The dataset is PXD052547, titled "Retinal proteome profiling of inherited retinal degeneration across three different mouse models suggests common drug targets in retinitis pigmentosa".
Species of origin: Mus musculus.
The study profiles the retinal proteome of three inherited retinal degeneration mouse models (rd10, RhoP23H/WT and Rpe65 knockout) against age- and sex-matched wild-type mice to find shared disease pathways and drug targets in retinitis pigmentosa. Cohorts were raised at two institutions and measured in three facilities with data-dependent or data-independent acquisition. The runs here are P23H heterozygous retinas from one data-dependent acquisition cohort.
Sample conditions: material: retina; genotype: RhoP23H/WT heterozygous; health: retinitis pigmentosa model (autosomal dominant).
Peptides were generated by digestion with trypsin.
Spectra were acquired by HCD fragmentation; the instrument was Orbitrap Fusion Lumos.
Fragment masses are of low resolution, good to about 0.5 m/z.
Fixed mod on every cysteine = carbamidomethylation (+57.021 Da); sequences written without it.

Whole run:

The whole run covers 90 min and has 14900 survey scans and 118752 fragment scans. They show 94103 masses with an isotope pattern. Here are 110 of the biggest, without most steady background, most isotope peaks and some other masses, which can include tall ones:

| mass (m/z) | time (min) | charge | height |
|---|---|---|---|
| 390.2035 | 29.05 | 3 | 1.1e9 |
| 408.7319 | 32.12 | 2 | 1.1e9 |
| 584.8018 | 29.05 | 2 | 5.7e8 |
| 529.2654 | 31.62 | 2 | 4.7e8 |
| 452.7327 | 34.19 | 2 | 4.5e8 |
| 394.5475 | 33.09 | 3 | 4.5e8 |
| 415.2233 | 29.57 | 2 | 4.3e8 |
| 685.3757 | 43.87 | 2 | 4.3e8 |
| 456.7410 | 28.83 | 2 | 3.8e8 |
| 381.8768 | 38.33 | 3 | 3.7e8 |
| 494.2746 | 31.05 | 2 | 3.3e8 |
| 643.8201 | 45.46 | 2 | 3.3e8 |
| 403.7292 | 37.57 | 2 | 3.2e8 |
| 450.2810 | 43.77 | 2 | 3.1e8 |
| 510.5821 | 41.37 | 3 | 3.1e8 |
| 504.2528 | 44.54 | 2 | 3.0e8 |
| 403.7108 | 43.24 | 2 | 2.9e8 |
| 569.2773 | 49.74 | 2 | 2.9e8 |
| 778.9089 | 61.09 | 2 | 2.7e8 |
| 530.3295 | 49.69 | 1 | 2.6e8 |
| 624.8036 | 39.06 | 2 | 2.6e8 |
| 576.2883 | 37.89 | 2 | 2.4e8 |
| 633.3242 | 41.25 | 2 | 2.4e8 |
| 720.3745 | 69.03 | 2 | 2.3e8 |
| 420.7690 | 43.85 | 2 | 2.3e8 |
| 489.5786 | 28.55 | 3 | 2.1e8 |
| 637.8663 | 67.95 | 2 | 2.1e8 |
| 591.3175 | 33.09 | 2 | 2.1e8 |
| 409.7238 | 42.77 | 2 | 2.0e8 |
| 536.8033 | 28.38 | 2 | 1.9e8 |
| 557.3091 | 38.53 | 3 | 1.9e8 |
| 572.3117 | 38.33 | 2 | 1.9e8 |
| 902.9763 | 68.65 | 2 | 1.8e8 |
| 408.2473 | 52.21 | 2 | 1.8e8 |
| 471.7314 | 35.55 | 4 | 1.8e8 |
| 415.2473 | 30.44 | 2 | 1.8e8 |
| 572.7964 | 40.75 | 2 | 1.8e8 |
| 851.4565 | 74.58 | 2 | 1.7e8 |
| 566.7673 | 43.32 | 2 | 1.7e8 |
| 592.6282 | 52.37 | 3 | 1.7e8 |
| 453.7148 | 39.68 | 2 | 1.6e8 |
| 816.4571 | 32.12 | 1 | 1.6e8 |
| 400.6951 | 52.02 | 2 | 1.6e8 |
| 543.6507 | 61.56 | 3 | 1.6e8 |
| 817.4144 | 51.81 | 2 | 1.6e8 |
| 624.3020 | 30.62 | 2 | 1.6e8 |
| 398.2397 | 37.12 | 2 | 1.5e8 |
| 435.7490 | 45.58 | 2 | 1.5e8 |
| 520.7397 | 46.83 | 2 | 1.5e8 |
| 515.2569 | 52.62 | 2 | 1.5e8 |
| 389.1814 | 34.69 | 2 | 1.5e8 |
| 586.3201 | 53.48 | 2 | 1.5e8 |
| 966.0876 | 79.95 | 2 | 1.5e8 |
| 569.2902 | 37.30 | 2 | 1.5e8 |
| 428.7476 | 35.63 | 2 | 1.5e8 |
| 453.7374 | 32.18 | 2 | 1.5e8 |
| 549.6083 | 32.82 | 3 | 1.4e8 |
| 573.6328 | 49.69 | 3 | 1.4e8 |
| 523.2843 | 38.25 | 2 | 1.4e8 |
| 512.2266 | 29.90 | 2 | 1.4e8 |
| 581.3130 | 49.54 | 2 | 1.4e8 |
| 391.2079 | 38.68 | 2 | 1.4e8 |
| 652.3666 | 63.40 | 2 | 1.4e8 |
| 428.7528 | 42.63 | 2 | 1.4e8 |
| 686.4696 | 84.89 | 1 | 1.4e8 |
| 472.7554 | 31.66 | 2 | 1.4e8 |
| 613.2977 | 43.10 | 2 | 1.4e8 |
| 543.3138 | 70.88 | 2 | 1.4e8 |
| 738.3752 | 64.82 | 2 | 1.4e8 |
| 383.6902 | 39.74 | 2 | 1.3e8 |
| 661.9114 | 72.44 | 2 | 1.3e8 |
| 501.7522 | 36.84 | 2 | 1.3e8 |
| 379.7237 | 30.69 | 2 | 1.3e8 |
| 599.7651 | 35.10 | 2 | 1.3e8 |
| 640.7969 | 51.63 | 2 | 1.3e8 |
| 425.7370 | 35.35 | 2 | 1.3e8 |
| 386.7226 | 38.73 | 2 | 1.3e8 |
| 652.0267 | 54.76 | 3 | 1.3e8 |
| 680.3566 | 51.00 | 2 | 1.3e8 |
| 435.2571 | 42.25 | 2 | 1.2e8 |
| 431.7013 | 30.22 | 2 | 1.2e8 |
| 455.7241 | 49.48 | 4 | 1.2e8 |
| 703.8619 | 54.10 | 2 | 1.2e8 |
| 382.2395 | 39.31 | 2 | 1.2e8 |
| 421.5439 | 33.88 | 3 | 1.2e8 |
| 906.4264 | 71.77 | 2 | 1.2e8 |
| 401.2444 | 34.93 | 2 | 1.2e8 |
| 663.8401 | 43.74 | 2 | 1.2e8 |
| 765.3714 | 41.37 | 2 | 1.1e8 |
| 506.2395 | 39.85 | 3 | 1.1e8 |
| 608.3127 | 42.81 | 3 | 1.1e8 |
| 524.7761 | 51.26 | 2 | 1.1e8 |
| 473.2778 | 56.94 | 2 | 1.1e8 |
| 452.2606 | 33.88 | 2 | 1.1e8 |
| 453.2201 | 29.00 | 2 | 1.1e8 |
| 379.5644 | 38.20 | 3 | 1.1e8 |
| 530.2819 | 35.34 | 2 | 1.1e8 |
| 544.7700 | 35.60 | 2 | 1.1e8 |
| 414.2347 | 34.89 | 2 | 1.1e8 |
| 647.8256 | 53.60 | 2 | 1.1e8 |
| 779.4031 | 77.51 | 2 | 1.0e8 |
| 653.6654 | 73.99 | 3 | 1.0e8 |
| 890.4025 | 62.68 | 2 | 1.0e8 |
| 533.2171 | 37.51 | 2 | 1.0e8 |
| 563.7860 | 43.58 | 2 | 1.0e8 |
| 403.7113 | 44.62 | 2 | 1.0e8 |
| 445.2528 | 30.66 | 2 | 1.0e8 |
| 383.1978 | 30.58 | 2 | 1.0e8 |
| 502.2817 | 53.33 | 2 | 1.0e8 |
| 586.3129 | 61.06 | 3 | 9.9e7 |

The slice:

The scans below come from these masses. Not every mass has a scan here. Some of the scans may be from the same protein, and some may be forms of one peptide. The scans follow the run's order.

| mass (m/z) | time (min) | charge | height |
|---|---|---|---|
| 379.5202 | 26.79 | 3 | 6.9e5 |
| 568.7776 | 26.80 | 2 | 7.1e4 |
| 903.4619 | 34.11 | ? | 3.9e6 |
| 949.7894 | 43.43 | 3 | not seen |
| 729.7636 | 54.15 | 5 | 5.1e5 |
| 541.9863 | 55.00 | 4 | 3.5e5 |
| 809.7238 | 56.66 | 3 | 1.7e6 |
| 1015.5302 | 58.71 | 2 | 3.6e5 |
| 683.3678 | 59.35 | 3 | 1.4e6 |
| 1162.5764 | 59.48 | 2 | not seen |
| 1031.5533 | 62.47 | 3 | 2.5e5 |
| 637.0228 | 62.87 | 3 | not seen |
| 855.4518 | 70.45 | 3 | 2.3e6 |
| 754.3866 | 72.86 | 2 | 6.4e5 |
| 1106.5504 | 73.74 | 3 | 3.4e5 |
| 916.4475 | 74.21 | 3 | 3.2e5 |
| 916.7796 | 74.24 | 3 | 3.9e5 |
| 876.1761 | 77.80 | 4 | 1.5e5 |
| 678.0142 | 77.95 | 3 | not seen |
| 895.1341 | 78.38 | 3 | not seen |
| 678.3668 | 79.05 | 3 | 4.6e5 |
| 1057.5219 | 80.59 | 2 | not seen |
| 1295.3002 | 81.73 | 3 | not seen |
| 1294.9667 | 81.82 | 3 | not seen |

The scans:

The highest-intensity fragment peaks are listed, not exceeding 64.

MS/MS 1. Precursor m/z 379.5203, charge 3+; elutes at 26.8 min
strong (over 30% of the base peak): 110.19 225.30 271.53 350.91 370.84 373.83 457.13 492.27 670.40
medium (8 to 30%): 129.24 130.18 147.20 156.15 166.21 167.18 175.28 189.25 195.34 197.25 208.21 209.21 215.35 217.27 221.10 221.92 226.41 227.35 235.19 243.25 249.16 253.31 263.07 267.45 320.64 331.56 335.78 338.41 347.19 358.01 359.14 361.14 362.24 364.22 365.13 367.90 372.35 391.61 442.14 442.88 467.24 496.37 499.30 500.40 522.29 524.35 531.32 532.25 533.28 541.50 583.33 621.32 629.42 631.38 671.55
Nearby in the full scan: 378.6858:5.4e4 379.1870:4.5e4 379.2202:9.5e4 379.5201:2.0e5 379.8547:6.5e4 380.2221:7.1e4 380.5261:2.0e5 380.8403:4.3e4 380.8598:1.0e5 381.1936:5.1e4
Peak assignments: 110.19 immonium H, 156.15 y1, 225.30 b2, 235.19 y2-H2O, 253.31 y2, 335.78 y6²⁺, 350.91 y9³⁺, 373.83 precursor-H2O³⁺, 442.88 b8²⁺, 457.13 y8²⁺, 467.24 b4, 496.37 y4, 583.33 y5, 670.40 y6, 671.55 y6+i
Proposed peptide: SHLESSSRPH [near certain]
From: Uridine-cytidine kinase 1 (Uck1, P52623)

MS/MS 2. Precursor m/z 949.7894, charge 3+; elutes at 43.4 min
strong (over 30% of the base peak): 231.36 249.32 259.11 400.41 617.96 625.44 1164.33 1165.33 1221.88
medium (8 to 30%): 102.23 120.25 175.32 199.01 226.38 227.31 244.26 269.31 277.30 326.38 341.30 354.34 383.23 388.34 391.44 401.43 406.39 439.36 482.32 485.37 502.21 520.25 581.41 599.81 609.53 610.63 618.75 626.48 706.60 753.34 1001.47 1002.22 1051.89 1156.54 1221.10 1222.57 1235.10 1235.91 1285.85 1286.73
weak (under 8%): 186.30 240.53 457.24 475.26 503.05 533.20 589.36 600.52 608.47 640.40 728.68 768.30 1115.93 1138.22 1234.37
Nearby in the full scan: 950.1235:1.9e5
Peak assignments: 102.23 a1, 120.25 immonium F, 175.32 y1, 249.32 a2, 277.30 b2, 388.34 b3-H2O, 400.41 y3, 401.43 y3+i, 406.39 b3, 520.25 b4, 589.36 a5, 600.52 b5-NH3, 608.47 y5-NH3, 617.96 y10²⁺, 625.44 y5, 626.48 y5+i, 1001.47 y16²⁺, 1115.93 y18²⁺, 1164.33 y19²⁺, 1221.10 y20²⁺, 1285.85 y21²⁺
Proposed peptide: EFENPEVPREEQQPQQQQPQPQR selected as M+1 [likely]
From: Double-strand-break repair protein rad21 homolog (Rad21, Q61550), if the peptide is right

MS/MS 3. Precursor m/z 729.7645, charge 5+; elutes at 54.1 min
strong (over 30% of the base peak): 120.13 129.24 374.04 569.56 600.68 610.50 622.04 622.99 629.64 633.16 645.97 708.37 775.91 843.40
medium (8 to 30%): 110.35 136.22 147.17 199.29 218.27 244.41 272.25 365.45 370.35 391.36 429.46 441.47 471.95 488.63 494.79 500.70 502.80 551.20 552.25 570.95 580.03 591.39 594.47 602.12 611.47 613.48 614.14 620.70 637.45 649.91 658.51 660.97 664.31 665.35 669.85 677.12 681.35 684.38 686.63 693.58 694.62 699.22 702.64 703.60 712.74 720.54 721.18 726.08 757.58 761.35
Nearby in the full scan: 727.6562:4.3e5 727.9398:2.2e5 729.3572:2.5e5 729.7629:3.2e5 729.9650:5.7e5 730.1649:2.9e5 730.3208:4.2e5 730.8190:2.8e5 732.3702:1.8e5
Peak assignments: 110.35 immonium H, 120.13 immonium F, 136.22 immonium Y, 272.25 y2, 365.45 b6²⁺, 370.35 b3, 429.46 b7²⁺, 441.47 b4, 569.56 b5, 610.50 y6, 611.47 y6+i, 629.64 y13²⁺, 645.97 y19³⁺, 681.35 y7, 775.91 y23³⁺, 843.40 y17²⁺ or y25³⁺
Proposed peptide: KLQAQCQFLSDGYVAHLGQLEAGSHSHAPSGPPR selected as M+1 [very likely]
From: Membrane-associated phosphatidylinositol transfer protein 1 (Pitpnm1, O35954)

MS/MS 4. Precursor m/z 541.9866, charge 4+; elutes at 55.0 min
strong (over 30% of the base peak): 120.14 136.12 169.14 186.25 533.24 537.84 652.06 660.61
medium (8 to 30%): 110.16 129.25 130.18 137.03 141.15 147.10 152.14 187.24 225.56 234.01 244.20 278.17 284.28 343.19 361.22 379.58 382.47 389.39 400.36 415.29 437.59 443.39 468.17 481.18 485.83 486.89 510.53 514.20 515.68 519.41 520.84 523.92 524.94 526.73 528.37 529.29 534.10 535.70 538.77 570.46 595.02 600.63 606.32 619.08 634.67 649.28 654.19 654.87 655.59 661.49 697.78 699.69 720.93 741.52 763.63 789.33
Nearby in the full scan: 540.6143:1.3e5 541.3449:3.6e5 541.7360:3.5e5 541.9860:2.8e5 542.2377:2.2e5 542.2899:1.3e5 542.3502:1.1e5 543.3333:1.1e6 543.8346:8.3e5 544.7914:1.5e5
Peak assignments: 110.16 immonium H, 120.14 immonium F, 136.12 immonium Y, 147.10 y1, 169.14 b2-NH3, 186.25 b2, 284.28 y2, 415.29 y3, 528.37 y4, 652.06 y11²⁺, 660.61 y16³⁺
Proposed peptide: GQYNFDHPDAFDNDLMHK selected as M+1 [likely]; or GQYNFDHPDAFDN[Deamidated]DLMHK [long shot]
Either deamidation, or the instrument picked a heavier isotope.
From: Uridine-cytidine kinase 1 (Uck1, P52623)

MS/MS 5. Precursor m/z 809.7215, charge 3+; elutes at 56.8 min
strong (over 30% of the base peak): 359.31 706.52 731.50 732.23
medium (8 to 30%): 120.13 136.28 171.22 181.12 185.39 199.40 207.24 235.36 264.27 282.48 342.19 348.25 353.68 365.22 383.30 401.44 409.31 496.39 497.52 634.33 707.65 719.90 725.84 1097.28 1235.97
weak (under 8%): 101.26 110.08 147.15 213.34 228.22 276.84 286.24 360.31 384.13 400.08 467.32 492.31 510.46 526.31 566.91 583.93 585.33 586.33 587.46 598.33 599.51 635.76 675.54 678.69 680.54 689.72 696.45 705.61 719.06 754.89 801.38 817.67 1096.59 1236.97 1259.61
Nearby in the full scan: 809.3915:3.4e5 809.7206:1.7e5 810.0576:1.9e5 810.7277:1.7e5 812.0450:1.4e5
Peak assignments: 110.08 immonium H, 120.13 immonium F, 136.28 immonium Y, 147.15 y1, 207.24 a2, 235.36 b2, 342.19 y3-NH3, 359.31 y3, 360.31 y3+i, 467.32 y8²⁺, 496.39 y4, 706.52 y6, 707.65 y6+i, 731.50 y20³⁺, 1096.59 y20²⁺
Proposed peptide: YAPTTTPSPEDGFEVQPLHPDK selected as M+1 [likely]
From: Sodium- and chloride-dependent glycine transporter 1 (Slc6a9, P28571), if the peptide is right

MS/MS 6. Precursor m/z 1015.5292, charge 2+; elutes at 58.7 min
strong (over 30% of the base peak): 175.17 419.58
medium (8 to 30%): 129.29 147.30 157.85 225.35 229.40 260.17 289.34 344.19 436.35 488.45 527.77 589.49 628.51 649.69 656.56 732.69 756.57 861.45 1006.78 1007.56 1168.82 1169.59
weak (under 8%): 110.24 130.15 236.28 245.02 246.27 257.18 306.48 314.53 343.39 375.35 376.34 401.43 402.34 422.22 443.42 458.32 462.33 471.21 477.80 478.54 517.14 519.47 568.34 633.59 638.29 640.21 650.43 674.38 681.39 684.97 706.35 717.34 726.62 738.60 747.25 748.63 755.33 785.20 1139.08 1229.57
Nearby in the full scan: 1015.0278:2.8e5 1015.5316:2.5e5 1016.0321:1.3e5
Peak assignments: 129.29 a1, 175.17 y1, 289.34 y2-NH3, 306.48 y2, 401.43 y3-H2O, 402.34 y3-NH3, 419.58 y3, 527.77 b9²⁺, 633.59 y5, 649.69 b11²⁺, 732.69 y6, 738.60 b6-NH3, 861.45 y7, 1168.82 b10
Proposed peptide: RLQQTQAQVDEVVDIMR selected as M+1 [likely]
From: Vesicle-associated membrane protein 2 (Vamp2, P63044), if the peptide is right

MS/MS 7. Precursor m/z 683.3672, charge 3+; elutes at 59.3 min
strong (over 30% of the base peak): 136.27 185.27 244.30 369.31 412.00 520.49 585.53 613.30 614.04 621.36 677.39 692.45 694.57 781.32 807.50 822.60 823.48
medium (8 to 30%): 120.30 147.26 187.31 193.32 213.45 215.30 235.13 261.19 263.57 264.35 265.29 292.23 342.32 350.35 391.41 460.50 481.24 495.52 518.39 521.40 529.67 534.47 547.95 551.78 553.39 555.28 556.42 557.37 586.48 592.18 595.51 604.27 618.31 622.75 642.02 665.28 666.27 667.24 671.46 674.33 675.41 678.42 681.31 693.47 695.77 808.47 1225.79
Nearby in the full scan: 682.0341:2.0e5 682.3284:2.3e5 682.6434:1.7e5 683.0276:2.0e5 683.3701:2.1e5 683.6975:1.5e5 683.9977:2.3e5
Peak assignments: 120.30 immonium F, 136.27 immonium Y, 147.26 y1, 185.27 a2 or b3²⁺, 369.31 b3, 412.00 b7²⁺, 460.50 b8²⁺, 520.49 y4, 613.30 y11²⁺, 621.36 y5, 692.45 y6, 693.47 y6+i, 694.57 b6, 807.50 y7, 808.47 y7+i, 822.60 b7, 1225.79 y11
Proposed peptide: VIRPLDQPSSFDATPYIK selected as M+1 [very likely]
From: Cullin-associated NEDD8-dissociated protein 1 (Cand1, Q6ZQ38)

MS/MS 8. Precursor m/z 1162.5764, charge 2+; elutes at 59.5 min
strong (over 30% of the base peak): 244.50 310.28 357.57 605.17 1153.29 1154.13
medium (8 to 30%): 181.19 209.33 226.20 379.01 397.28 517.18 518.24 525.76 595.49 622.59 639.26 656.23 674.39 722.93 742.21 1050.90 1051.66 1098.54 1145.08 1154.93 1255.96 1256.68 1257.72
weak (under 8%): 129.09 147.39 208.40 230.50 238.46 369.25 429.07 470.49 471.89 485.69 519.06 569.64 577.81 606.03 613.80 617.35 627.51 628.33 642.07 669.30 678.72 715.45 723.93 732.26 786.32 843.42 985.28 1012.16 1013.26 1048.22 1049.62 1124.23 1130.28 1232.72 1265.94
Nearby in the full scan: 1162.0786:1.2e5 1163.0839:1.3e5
Peak assignments: 147.39 y1, 208.40 b2-H2O, 209.33 b2-NH3, 226.20 b2, 244.50 y2, 357.57 y3, 470.49 y4, 622.59 b6, 1098.54 y20²⁺, 1153.29 precursor-H2O²⁺, 1255.96 y11
Proposed peptide: QPPPDSSEETPPTTQNFIIPK selected as M+1 [toss-up]; or QPPPDSSEETPPTTQN[Deamidated]FIIPK [long shot]
Either deamidation, or the instrument picked a heavier isotope.
From: Serine/threonine-protein phosphatase 2A activator (Ptpa, P58389)

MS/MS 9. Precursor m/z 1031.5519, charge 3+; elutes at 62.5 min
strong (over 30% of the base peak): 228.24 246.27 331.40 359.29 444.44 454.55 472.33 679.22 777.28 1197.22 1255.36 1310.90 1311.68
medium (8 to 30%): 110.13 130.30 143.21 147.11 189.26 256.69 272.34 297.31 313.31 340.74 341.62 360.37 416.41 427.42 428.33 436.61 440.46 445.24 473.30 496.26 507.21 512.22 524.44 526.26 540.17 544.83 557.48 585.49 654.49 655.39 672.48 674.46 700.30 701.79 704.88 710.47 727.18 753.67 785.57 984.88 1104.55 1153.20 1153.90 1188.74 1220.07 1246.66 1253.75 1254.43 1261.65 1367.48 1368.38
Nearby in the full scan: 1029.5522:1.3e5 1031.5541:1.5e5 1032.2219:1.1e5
Peak assignments: 110.13 immonium H, 147.11 y1, 189.26 b2, 228.24 y2-H2O or b3-H2O, 246.27 y2, 359.29 y3 or b4, 416.41 y4, 472.33 b5, 473.30 b5+i, 524.44 y9²⁺, 557.48 a6, 585.49 b6, 654.49 y6-H2O, 655.39 y6-NH3, 672.48 y6, 679.22 y12²⁺, 700.30 b7, 777.28 y14²⁺, 785.57 y7, 1104.55 y10 or b22²⁺, 1153.20 y22²⁺, 1254.43 y24²⁺, 1310.90 y25²⁺, 1367.48 y26²⁺ or b27²⁺
Proposed peptide: STGLILDSGATHTTAIPVHDGYVLQQGIVK selected as M+1 [likely]
From: Actin-like protein 6A (Actl6a, Q9Z2N8), if the peptide is right

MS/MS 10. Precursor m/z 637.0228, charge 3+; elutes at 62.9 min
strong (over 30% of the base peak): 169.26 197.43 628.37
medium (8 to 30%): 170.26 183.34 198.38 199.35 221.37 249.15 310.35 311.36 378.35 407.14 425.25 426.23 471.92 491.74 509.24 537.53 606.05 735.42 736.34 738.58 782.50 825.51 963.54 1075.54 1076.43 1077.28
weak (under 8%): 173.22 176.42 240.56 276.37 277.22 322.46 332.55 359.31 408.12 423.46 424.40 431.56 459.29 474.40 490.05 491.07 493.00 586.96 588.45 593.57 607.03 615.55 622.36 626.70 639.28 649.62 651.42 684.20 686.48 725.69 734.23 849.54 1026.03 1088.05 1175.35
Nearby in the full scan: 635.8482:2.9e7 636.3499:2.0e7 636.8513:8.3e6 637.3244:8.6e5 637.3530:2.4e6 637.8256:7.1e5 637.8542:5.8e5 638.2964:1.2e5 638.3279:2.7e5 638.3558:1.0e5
Peak assignments: 407.14 y3, 509.24 b9²⁺, 586.96 b10²⁺, 588.45 y10²⁺, 651.42 b11²⁺, 736.34 y6, 963.54 y8, 1076.43 y9
Proposed peptide: IHAPWQVLAREAEFLK selected as M+1 [toss-up]
From: Anoctamin-2 (Ano2, Q8CFW1), if the peptide is right

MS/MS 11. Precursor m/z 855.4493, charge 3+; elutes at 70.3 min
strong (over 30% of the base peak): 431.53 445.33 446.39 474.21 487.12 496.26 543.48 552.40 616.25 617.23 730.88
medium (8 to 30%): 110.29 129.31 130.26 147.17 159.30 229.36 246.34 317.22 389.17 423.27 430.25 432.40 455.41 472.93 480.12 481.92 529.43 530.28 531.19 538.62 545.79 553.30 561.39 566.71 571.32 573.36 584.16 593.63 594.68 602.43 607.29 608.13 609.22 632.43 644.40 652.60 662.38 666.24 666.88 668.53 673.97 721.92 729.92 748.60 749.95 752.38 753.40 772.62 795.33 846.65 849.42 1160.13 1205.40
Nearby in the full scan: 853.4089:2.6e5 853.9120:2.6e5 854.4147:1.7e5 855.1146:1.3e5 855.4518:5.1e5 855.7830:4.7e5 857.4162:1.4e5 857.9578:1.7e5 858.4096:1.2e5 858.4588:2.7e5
Peak assignments: 147.17 y1, 246.34 y2, 317.22 y3, 430.25 y4, 445.33 b7²⁺, 496.26 b8²⁺, 543.48 y5-H2O or b9-H2O²⁺, 552.40 b9²⁺, 561.39 y5, 616.25 b10²⁺, 632.43 y6, 666.88 y12²⁺ or y17³⁺, 730.88 y13²⁺, 752.38 b6, 753.40 b6+i, 846.65 y8, 849.42 precursor-H2O³⁺
Proposed peptide: RPIAQWHTLQVEEEVDAMLAVK selected as M+1 [very likely]
From: Synaptotagmin-1 (Syt1, P46096)

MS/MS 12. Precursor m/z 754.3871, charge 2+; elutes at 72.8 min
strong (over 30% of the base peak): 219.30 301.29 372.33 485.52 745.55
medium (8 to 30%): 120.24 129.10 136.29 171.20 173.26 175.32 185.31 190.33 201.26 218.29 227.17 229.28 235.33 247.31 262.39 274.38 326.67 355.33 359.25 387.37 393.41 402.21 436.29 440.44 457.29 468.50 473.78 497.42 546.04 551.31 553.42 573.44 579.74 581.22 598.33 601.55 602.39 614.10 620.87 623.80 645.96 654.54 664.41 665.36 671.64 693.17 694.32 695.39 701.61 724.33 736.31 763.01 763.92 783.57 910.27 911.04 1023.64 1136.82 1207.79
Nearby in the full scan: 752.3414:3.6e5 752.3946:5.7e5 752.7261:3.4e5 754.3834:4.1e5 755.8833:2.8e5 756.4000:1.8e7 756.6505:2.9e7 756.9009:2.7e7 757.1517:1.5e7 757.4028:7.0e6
Peak assignments: 120.24 immonium F, 173.26 b2, 262.39 y2, 301.29 b3, 355.33 b4-NH3, 372.33 b4, 436.29 y4, 457.29 a5, 485.52 b5, 551.31 y5, 598.33 b6, 664.41 y6, 665.36 y6+i, 1023.64 y9, 1136.82 y10, 1207.79 y11
Proposed peptide: DGQAIIFVIDSSDK [near certain]
From: ADP-ribosylation factor-like protein 6 (Arl6, O88848)

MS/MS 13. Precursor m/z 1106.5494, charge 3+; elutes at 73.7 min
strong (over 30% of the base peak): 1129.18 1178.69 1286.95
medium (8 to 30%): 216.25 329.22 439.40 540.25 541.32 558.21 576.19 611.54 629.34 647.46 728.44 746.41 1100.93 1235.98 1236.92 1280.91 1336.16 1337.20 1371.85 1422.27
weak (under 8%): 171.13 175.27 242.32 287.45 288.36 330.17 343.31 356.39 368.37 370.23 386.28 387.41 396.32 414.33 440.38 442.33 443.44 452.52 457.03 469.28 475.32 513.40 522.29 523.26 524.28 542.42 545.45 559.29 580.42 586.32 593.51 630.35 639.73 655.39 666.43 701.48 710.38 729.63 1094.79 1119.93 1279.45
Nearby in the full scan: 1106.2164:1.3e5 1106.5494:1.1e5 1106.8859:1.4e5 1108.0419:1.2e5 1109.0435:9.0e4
Peak assignments: 175.27 y1, 216.25 b3, 288.36 y2, 386.28 b5-H2O, 475.32 b6, 545.45 y4, 558.21 b7-H2O, 559.29 b7-H2O+i, 576.19 b7, 629.34 b8-H2O, 630.35 b8-H2O+i, 647.46 b8, 666.43 y11²⁺, 728.44 b9-H2O, 729.63 b9-H2O+i, 746.41 b9, 1100.93 precursor-H2O³⁺, 1129.18 y22²⁺, 1178.69 y23²⁺, 1235.98 y24²⁺, 1286.95 y25²⁺, 1336.16 y26²⁺, 1371.85 y27²⁺, 1422.27 y28²⁺
Proposed peptide: SGASTATAVTDVPSGN[Deamidated]LAGAGEAGKLEEVMQELR [likely]
From: Coronin-1B (Coro1b, Q9WUM3), if the peptide is right

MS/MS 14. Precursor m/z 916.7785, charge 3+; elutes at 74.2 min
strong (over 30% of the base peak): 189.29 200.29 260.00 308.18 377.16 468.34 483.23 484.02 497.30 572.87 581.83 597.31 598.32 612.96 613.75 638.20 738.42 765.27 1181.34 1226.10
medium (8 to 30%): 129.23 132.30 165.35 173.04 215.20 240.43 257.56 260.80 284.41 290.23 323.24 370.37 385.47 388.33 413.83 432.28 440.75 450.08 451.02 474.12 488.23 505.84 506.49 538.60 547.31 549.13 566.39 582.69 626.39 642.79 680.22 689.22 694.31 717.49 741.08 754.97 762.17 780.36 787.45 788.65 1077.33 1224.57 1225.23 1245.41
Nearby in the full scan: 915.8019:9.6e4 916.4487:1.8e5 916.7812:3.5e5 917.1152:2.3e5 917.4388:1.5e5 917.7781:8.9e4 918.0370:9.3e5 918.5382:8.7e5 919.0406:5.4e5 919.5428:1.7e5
Peak assignments: 132.30 y1, 189.29 y2, 260.00 y3, 290.23 b2-H2O, 308.18 b2, 370.37 y4-H2O, 388.33 y4, 468.34 b3, 597.31 b4, 612.96 y13²⁺, 694.31 b5, 765.27 b6, 1224.57 y13
Proposed peptide: FCCEPAGGLTSLTEPPKGPGFGVQAGL selected as M+1 [very likely]
From: NADH dehydrogenase [ubiquinone] flavoprotein 2, mitochondrial (Ndufv2, Q9D6J6)

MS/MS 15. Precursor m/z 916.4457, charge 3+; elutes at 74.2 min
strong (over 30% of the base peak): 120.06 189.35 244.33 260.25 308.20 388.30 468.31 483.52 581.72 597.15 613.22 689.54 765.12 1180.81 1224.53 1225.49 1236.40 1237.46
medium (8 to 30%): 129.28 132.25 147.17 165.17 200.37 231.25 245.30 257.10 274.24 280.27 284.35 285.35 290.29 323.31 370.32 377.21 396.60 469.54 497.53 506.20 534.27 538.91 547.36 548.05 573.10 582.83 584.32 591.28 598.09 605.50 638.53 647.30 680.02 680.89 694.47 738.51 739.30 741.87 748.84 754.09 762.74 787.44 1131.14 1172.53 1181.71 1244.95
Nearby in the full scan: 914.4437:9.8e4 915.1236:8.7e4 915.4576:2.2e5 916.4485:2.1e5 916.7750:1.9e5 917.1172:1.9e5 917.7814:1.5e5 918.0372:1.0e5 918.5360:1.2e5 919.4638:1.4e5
Peak assignments: 120.06 immonium F, 132.25 y1, 189.35 y2, 260.25 y3, 280.27 a2, 308.20 b2, 370.32 y4-H2O, 388.30 y4, 468.31 b3, 597.15 b4, 598.09 b4+i, 613.22 y13²⁺, 694.47 b5, 762.74 b14²⁺, 765.12 b6, 1131.14 b22²⁺, 1180.81 b23²⁺, 1224.53 y13, 1244.95 b24²⁺
Proposed peptide: FCCEPAGGLTSLTEPPKGPGFGVQAGL [near certain]
From: NADH dehydrogenase [ubiquinone] flavoprotein 2, mitochondrial (Ndufv2, Q9D6J6)

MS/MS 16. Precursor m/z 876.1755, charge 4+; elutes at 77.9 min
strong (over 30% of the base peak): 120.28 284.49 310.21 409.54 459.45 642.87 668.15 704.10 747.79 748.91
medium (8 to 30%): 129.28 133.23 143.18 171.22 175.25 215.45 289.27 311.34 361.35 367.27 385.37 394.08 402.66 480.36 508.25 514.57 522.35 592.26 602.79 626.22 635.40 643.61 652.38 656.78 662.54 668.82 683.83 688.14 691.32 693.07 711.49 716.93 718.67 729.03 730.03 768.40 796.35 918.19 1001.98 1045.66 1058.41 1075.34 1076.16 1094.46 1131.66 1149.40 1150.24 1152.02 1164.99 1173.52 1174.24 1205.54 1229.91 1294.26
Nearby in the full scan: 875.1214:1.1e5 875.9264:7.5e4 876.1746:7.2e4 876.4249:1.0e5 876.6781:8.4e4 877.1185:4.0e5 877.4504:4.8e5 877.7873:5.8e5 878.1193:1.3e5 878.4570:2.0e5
Peak assignments: 120.28 immonium F, 175.25 y1, 361.35 y3, 459.45 y8²⁺, 642.87 b10²⁺, 668.15 b17³⁺, 691.32 y6, 747.79 b12²⁺, 796.35 b13²⁺, 1001.98 b17²⁺, 1045.66 y9, 1075.34 b18²⁺, 1205.54 y10
Proposed peptide: RYPLEDHPEFPLPPDVVFFCQPEGCLSVR selected as M+1 [very likely]
From: MAP kinase-activating death domain protein (Madd, Q80U28)

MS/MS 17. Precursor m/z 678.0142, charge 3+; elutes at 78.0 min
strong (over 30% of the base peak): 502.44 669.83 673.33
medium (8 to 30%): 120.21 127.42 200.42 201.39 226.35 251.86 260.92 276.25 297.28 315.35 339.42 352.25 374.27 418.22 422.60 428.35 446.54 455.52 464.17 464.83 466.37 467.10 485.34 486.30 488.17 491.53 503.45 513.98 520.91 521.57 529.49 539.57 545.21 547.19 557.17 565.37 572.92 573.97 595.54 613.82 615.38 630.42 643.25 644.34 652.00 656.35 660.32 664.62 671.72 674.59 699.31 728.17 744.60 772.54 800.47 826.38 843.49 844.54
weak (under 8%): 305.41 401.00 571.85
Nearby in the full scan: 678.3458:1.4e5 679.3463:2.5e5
Peak assignments: 276.25 y2, 315.35 b3, 485.34 y4-NH3, 502.44 y4, 503.45 y4+i, 673.33 y5, 843.49 y7
Proposed peptide: EANMEGIVTIMGLK[Carbamyl]PETR [very likely]
From: Neural cell adhesion molecule 1 (Ncam1, P13595)

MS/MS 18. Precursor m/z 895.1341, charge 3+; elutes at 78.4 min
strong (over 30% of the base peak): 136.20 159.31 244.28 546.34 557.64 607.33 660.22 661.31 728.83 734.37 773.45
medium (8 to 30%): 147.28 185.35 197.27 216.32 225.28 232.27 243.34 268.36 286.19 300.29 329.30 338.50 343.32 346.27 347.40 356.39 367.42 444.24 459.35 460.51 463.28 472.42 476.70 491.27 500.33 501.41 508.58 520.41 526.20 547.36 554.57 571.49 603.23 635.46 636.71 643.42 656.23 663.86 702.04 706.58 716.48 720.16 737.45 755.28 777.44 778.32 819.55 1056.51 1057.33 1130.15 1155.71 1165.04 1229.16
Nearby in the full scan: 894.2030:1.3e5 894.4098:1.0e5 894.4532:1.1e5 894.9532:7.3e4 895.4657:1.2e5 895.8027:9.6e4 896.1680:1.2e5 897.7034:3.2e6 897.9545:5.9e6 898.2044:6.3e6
Peak assignments: 136.20 immonium Y, 225.28 b2, 232.27 y2, 329.30 y3-NH3, 346.27 y3, 459.35 y4, 546.34 y5, 557.64 b10²⁺, 607.33 b6, 643.42 y6-NH3, 660.22 y6, 663.86 b12²⁺, 728.83 b13²⁺, 773.45 y7
Proposed peptide: SHIGLVYSQQVNEVLDQLNSLNGR [near certain]
From: MAP kinase-activating death domain protein (Madd, Q80U28)

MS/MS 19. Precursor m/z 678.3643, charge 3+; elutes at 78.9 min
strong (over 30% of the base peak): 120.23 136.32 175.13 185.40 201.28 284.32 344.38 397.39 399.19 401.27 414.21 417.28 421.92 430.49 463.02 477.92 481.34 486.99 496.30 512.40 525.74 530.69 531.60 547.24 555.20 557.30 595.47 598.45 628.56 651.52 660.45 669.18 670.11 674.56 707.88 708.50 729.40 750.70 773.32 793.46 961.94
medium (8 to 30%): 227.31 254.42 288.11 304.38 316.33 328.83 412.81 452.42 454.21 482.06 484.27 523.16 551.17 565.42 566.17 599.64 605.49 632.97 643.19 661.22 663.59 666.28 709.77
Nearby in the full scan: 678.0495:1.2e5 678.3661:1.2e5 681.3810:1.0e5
Peak assignments: 175.13 y1, 421.92 b9²⁺, 454.21 b5-NH3, 484.27 b15³⁺, 555.20 b12²⁺, 566.17 y6-H2O, 660.45 y14²⁺, 669.18 b14²⁺
Proposed peptide: RSGGLQDAGLPGRALGTGGHR [long shot]
From: Dapper homolog 1 (Dact1, Q8R4A3), if the peptide is right

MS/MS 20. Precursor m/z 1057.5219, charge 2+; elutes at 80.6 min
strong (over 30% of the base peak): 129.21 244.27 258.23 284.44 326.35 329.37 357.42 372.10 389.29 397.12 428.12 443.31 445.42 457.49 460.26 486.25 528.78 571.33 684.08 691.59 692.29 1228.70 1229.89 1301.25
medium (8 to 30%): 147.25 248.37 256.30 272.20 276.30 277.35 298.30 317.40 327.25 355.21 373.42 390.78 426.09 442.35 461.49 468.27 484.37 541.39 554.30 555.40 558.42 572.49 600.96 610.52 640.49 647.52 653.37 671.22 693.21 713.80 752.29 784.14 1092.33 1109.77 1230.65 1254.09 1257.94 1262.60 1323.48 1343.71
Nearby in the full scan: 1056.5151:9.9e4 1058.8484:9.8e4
Peak assignments: 129.21 y1-H2O, 147.25 y1, 244.27 b3, 317.40 y3, 357.42 b4, 445.42 y4, 468.27 b5-H2O, 486.25 b5, 541.39 y5-NH3, 558.42 y5, 1228.70 y10, 1343.71 y11
Proposed peptide: GEGLQ[Deamidated]EGVDWLQDQIQAVK [toss-up]; or GEGLQEGVDWLQDQIQAVK selected as M+1 [long shot]; or GEGLQEGVDWLQ[Deamidated]DQIQAVK [long shot]; or GEGLQEGVDWLQDQ[Deamidated]IQAVK [long shot]
From: ADP-ribosylation factor-like protein 6 (Arl6, O88848)

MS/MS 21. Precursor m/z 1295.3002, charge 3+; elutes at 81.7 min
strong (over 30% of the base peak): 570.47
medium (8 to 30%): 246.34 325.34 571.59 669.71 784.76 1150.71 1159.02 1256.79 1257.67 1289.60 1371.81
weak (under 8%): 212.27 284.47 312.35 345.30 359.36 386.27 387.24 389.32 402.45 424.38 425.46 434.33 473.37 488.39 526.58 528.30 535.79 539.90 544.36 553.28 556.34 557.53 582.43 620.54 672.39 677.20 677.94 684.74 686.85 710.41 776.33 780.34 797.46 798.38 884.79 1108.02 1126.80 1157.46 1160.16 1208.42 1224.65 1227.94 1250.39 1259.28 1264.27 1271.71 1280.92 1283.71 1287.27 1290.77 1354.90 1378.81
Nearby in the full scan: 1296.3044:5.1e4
Peak assignments: 212.27 b2-H2O, 246.34 y2, 359.36 y3, 386.27 b3, 473.37 y4, 570.47 y5, 571.59 y5+i, 582.43 b5, 669.71 y6, 710.41 b6, 784.76 y14²⁺, 1108.02 b19²⁺, 1150.71 y21²⁺, 1208.42 y22²⁺, 1256.79 y11 or b10, 1371.81 b11
Proposed peptide: QTRPVQSWLCDPDAMEQGDTPLTMLQSQVPNIVK selected as M+1 [toss-up]; or QTRPVQSWLCDPDAMEQGDTPLTMLQSQ[Deamidated]VPNIVK [long shot]; or QTRPVQSWLCDPDAMEQGDTPLTMLQ[Deamidated]SQVPNIVK [long shot]; or QTRPVQ[Deamidated]SWLCDPDAMEQGDTPLTMLQSQVPNIVK [long shot]
From: Cullin-associated NEDD8-dissociated protein 1 (Cand1, Q6ZQ38)

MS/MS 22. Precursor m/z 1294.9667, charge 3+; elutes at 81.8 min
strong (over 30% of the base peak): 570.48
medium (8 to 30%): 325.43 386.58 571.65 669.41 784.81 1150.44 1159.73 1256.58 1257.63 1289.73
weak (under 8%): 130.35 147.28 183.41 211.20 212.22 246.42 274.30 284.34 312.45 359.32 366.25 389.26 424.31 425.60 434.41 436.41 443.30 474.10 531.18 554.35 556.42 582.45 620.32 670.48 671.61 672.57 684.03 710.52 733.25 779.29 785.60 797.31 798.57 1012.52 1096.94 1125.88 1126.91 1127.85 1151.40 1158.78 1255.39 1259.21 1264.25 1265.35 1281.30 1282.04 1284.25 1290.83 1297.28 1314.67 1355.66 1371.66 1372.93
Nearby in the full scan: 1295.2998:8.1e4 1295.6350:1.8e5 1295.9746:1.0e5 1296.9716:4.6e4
Peak assignments: 147.28 y1, 359.32 y3, 570.48 y5, 571.65 y5+i, 582.45 b5, 669.41 y6, 670.48 y6+i, 710.52 b6, 784.81 y14²⁺, 1012.52 y9, 1150.44 y21²⁺, 1158.78 b20²⁺, 1371.66 b11
Proposed peptide: QTRPVQSWLCDPDAMEQGDTPLTMLQSQVPNIVK [very likely]
From: Cullin-associated NEDD8-dissociated protein 1 (Cand1, Q6ZQ38)

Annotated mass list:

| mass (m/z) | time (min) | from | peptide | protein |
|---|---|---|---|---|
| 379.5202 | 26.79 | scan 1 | SHLESSSRPH | Uck1 |
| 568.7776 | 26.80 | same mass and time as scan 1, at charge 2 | SHLESSSRPH | Uck1 |
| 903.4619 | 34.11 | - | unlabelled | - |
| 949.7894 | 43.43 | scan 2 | EFENPEVPREEQQPQQQQPQPQR selected as M+1 (uncertain) | Rad21, if the peptide is right |
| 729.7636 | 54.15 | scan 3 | KLQAQCQFLSDGYVAHLGQLEAGSHSHAPSGPPR selected as M+1 | Pitpnm1 |
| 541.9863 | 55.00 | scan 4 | GQYNFDHPDAFDNDLMHK selected as M+1 (uncertain) | Uck1 |
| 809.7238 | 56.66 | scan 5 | YAPTTTPSPEDGFEVQPLHPDK selected as M+1 (uncertain) | Slc6a9, if the peptide is right |
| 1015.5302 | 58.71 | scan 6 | RLQQTQAQVDEVVDIMR selected as M+1 (uncertain) | Vamp2, if the peptide is right |
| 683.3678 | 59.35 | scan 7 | VIRPLDQPSSFDATPYIK selected as M+1 | Cand1 |
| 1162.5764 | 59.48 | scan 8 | QPPPDSSEETPPTTQNFIIPK selected as M+1 (uncertain) | Ptpa |
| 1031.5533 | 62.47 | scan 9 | STGLILDSGATHTTAIPVHDGYVLQQGIVK selected as M+1 (uncertain) | Actl6a, if the peptide is right |
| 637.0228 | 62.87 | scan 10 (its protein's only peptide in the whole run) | IHAPWQVLAREAEFLK selected as M+1 (only a guess) | Ano2, if the peptide is right (rests on one peptide) |
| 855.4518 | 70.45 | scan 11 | RPIAQWHTLQVEEEVDAMLAVK selected as M+1 | Syt1 |
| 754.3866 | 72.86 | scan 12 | DGQAIIFVIDSSDK | Arl6 |
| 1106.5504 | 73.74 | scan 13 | SGASTATAVTDVPSGN[Deamidated]LAGAGEAGKLEEVMQELR (uncertain) | Coro1b, if the peptide is right |
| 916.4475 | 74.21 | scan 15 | FCCEPAGGLTSLTEPPKGPGFGVQAGL | Ndufv2 |
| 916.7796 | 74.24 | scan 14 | FCCEPAGGLTSLTEPPKGPGFGVQAGL selected as M+1 | Ndufv2 |
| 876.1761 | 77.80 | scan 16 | RYPLEDHPEFPLPPDVVFFCQPEGCLSVR selected as M+1 | Madd |
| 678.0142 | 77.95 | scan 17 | EANMEGIVTIMGLK[Carbamyl]PETR | Ncam1 |
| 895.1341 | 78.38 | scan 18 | SHIGLVYSQQVNEVLDQLNSLNGR | Madd |
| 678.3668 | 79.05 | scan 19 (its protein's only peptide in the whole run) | RSGGLQDAGLPGRALGTGGHR (only a guess) | Dact1, if the peptide is right (rests on one peptide) |
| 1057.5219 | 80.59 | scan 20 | GEGLQ[Deamidated]EGVDWLQDQIQAVK (modification uncertain) | Arl6 |
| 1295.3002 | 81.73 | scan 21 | QTRPVQSWLCDPDAMEQGDTPLTMLQSQVPNIVK selected as M+1 (modification uncertain) | Cand1 |
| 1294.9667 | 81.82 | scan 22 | QTRPVQSWLCDPDAMEQGDTPLTMLQSQVPNIVK | Cand1 |

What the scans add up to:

- Scans 1 and 4: 2 peptides of Uridine-cytidine kinase 1 (Uck1, P52623). These scans cover residues 82-99 and 268-277 of its 277 residues.
- Scans 7, 21 and 22: 2 peptides of Cullin-associated NEDD8-dissociated protein 1 (Cand1, Q6ZQ38). These scans cover residues 404-437 and 549-566 of its 1230 residues.
- Scans 12 and 20: 2 peptides of ADP-ribosylation factor-like protein 6 (Arl6, O88848). These scans cover residues 86-99 and 167-185 of its 186 residues.
- Scans 16 and 18: 2 peptides of MAP kinase-activating death domain protein (Madd, Q80U28). These scans cover residues 36-64 and 1399-1422 of its 1577 residues.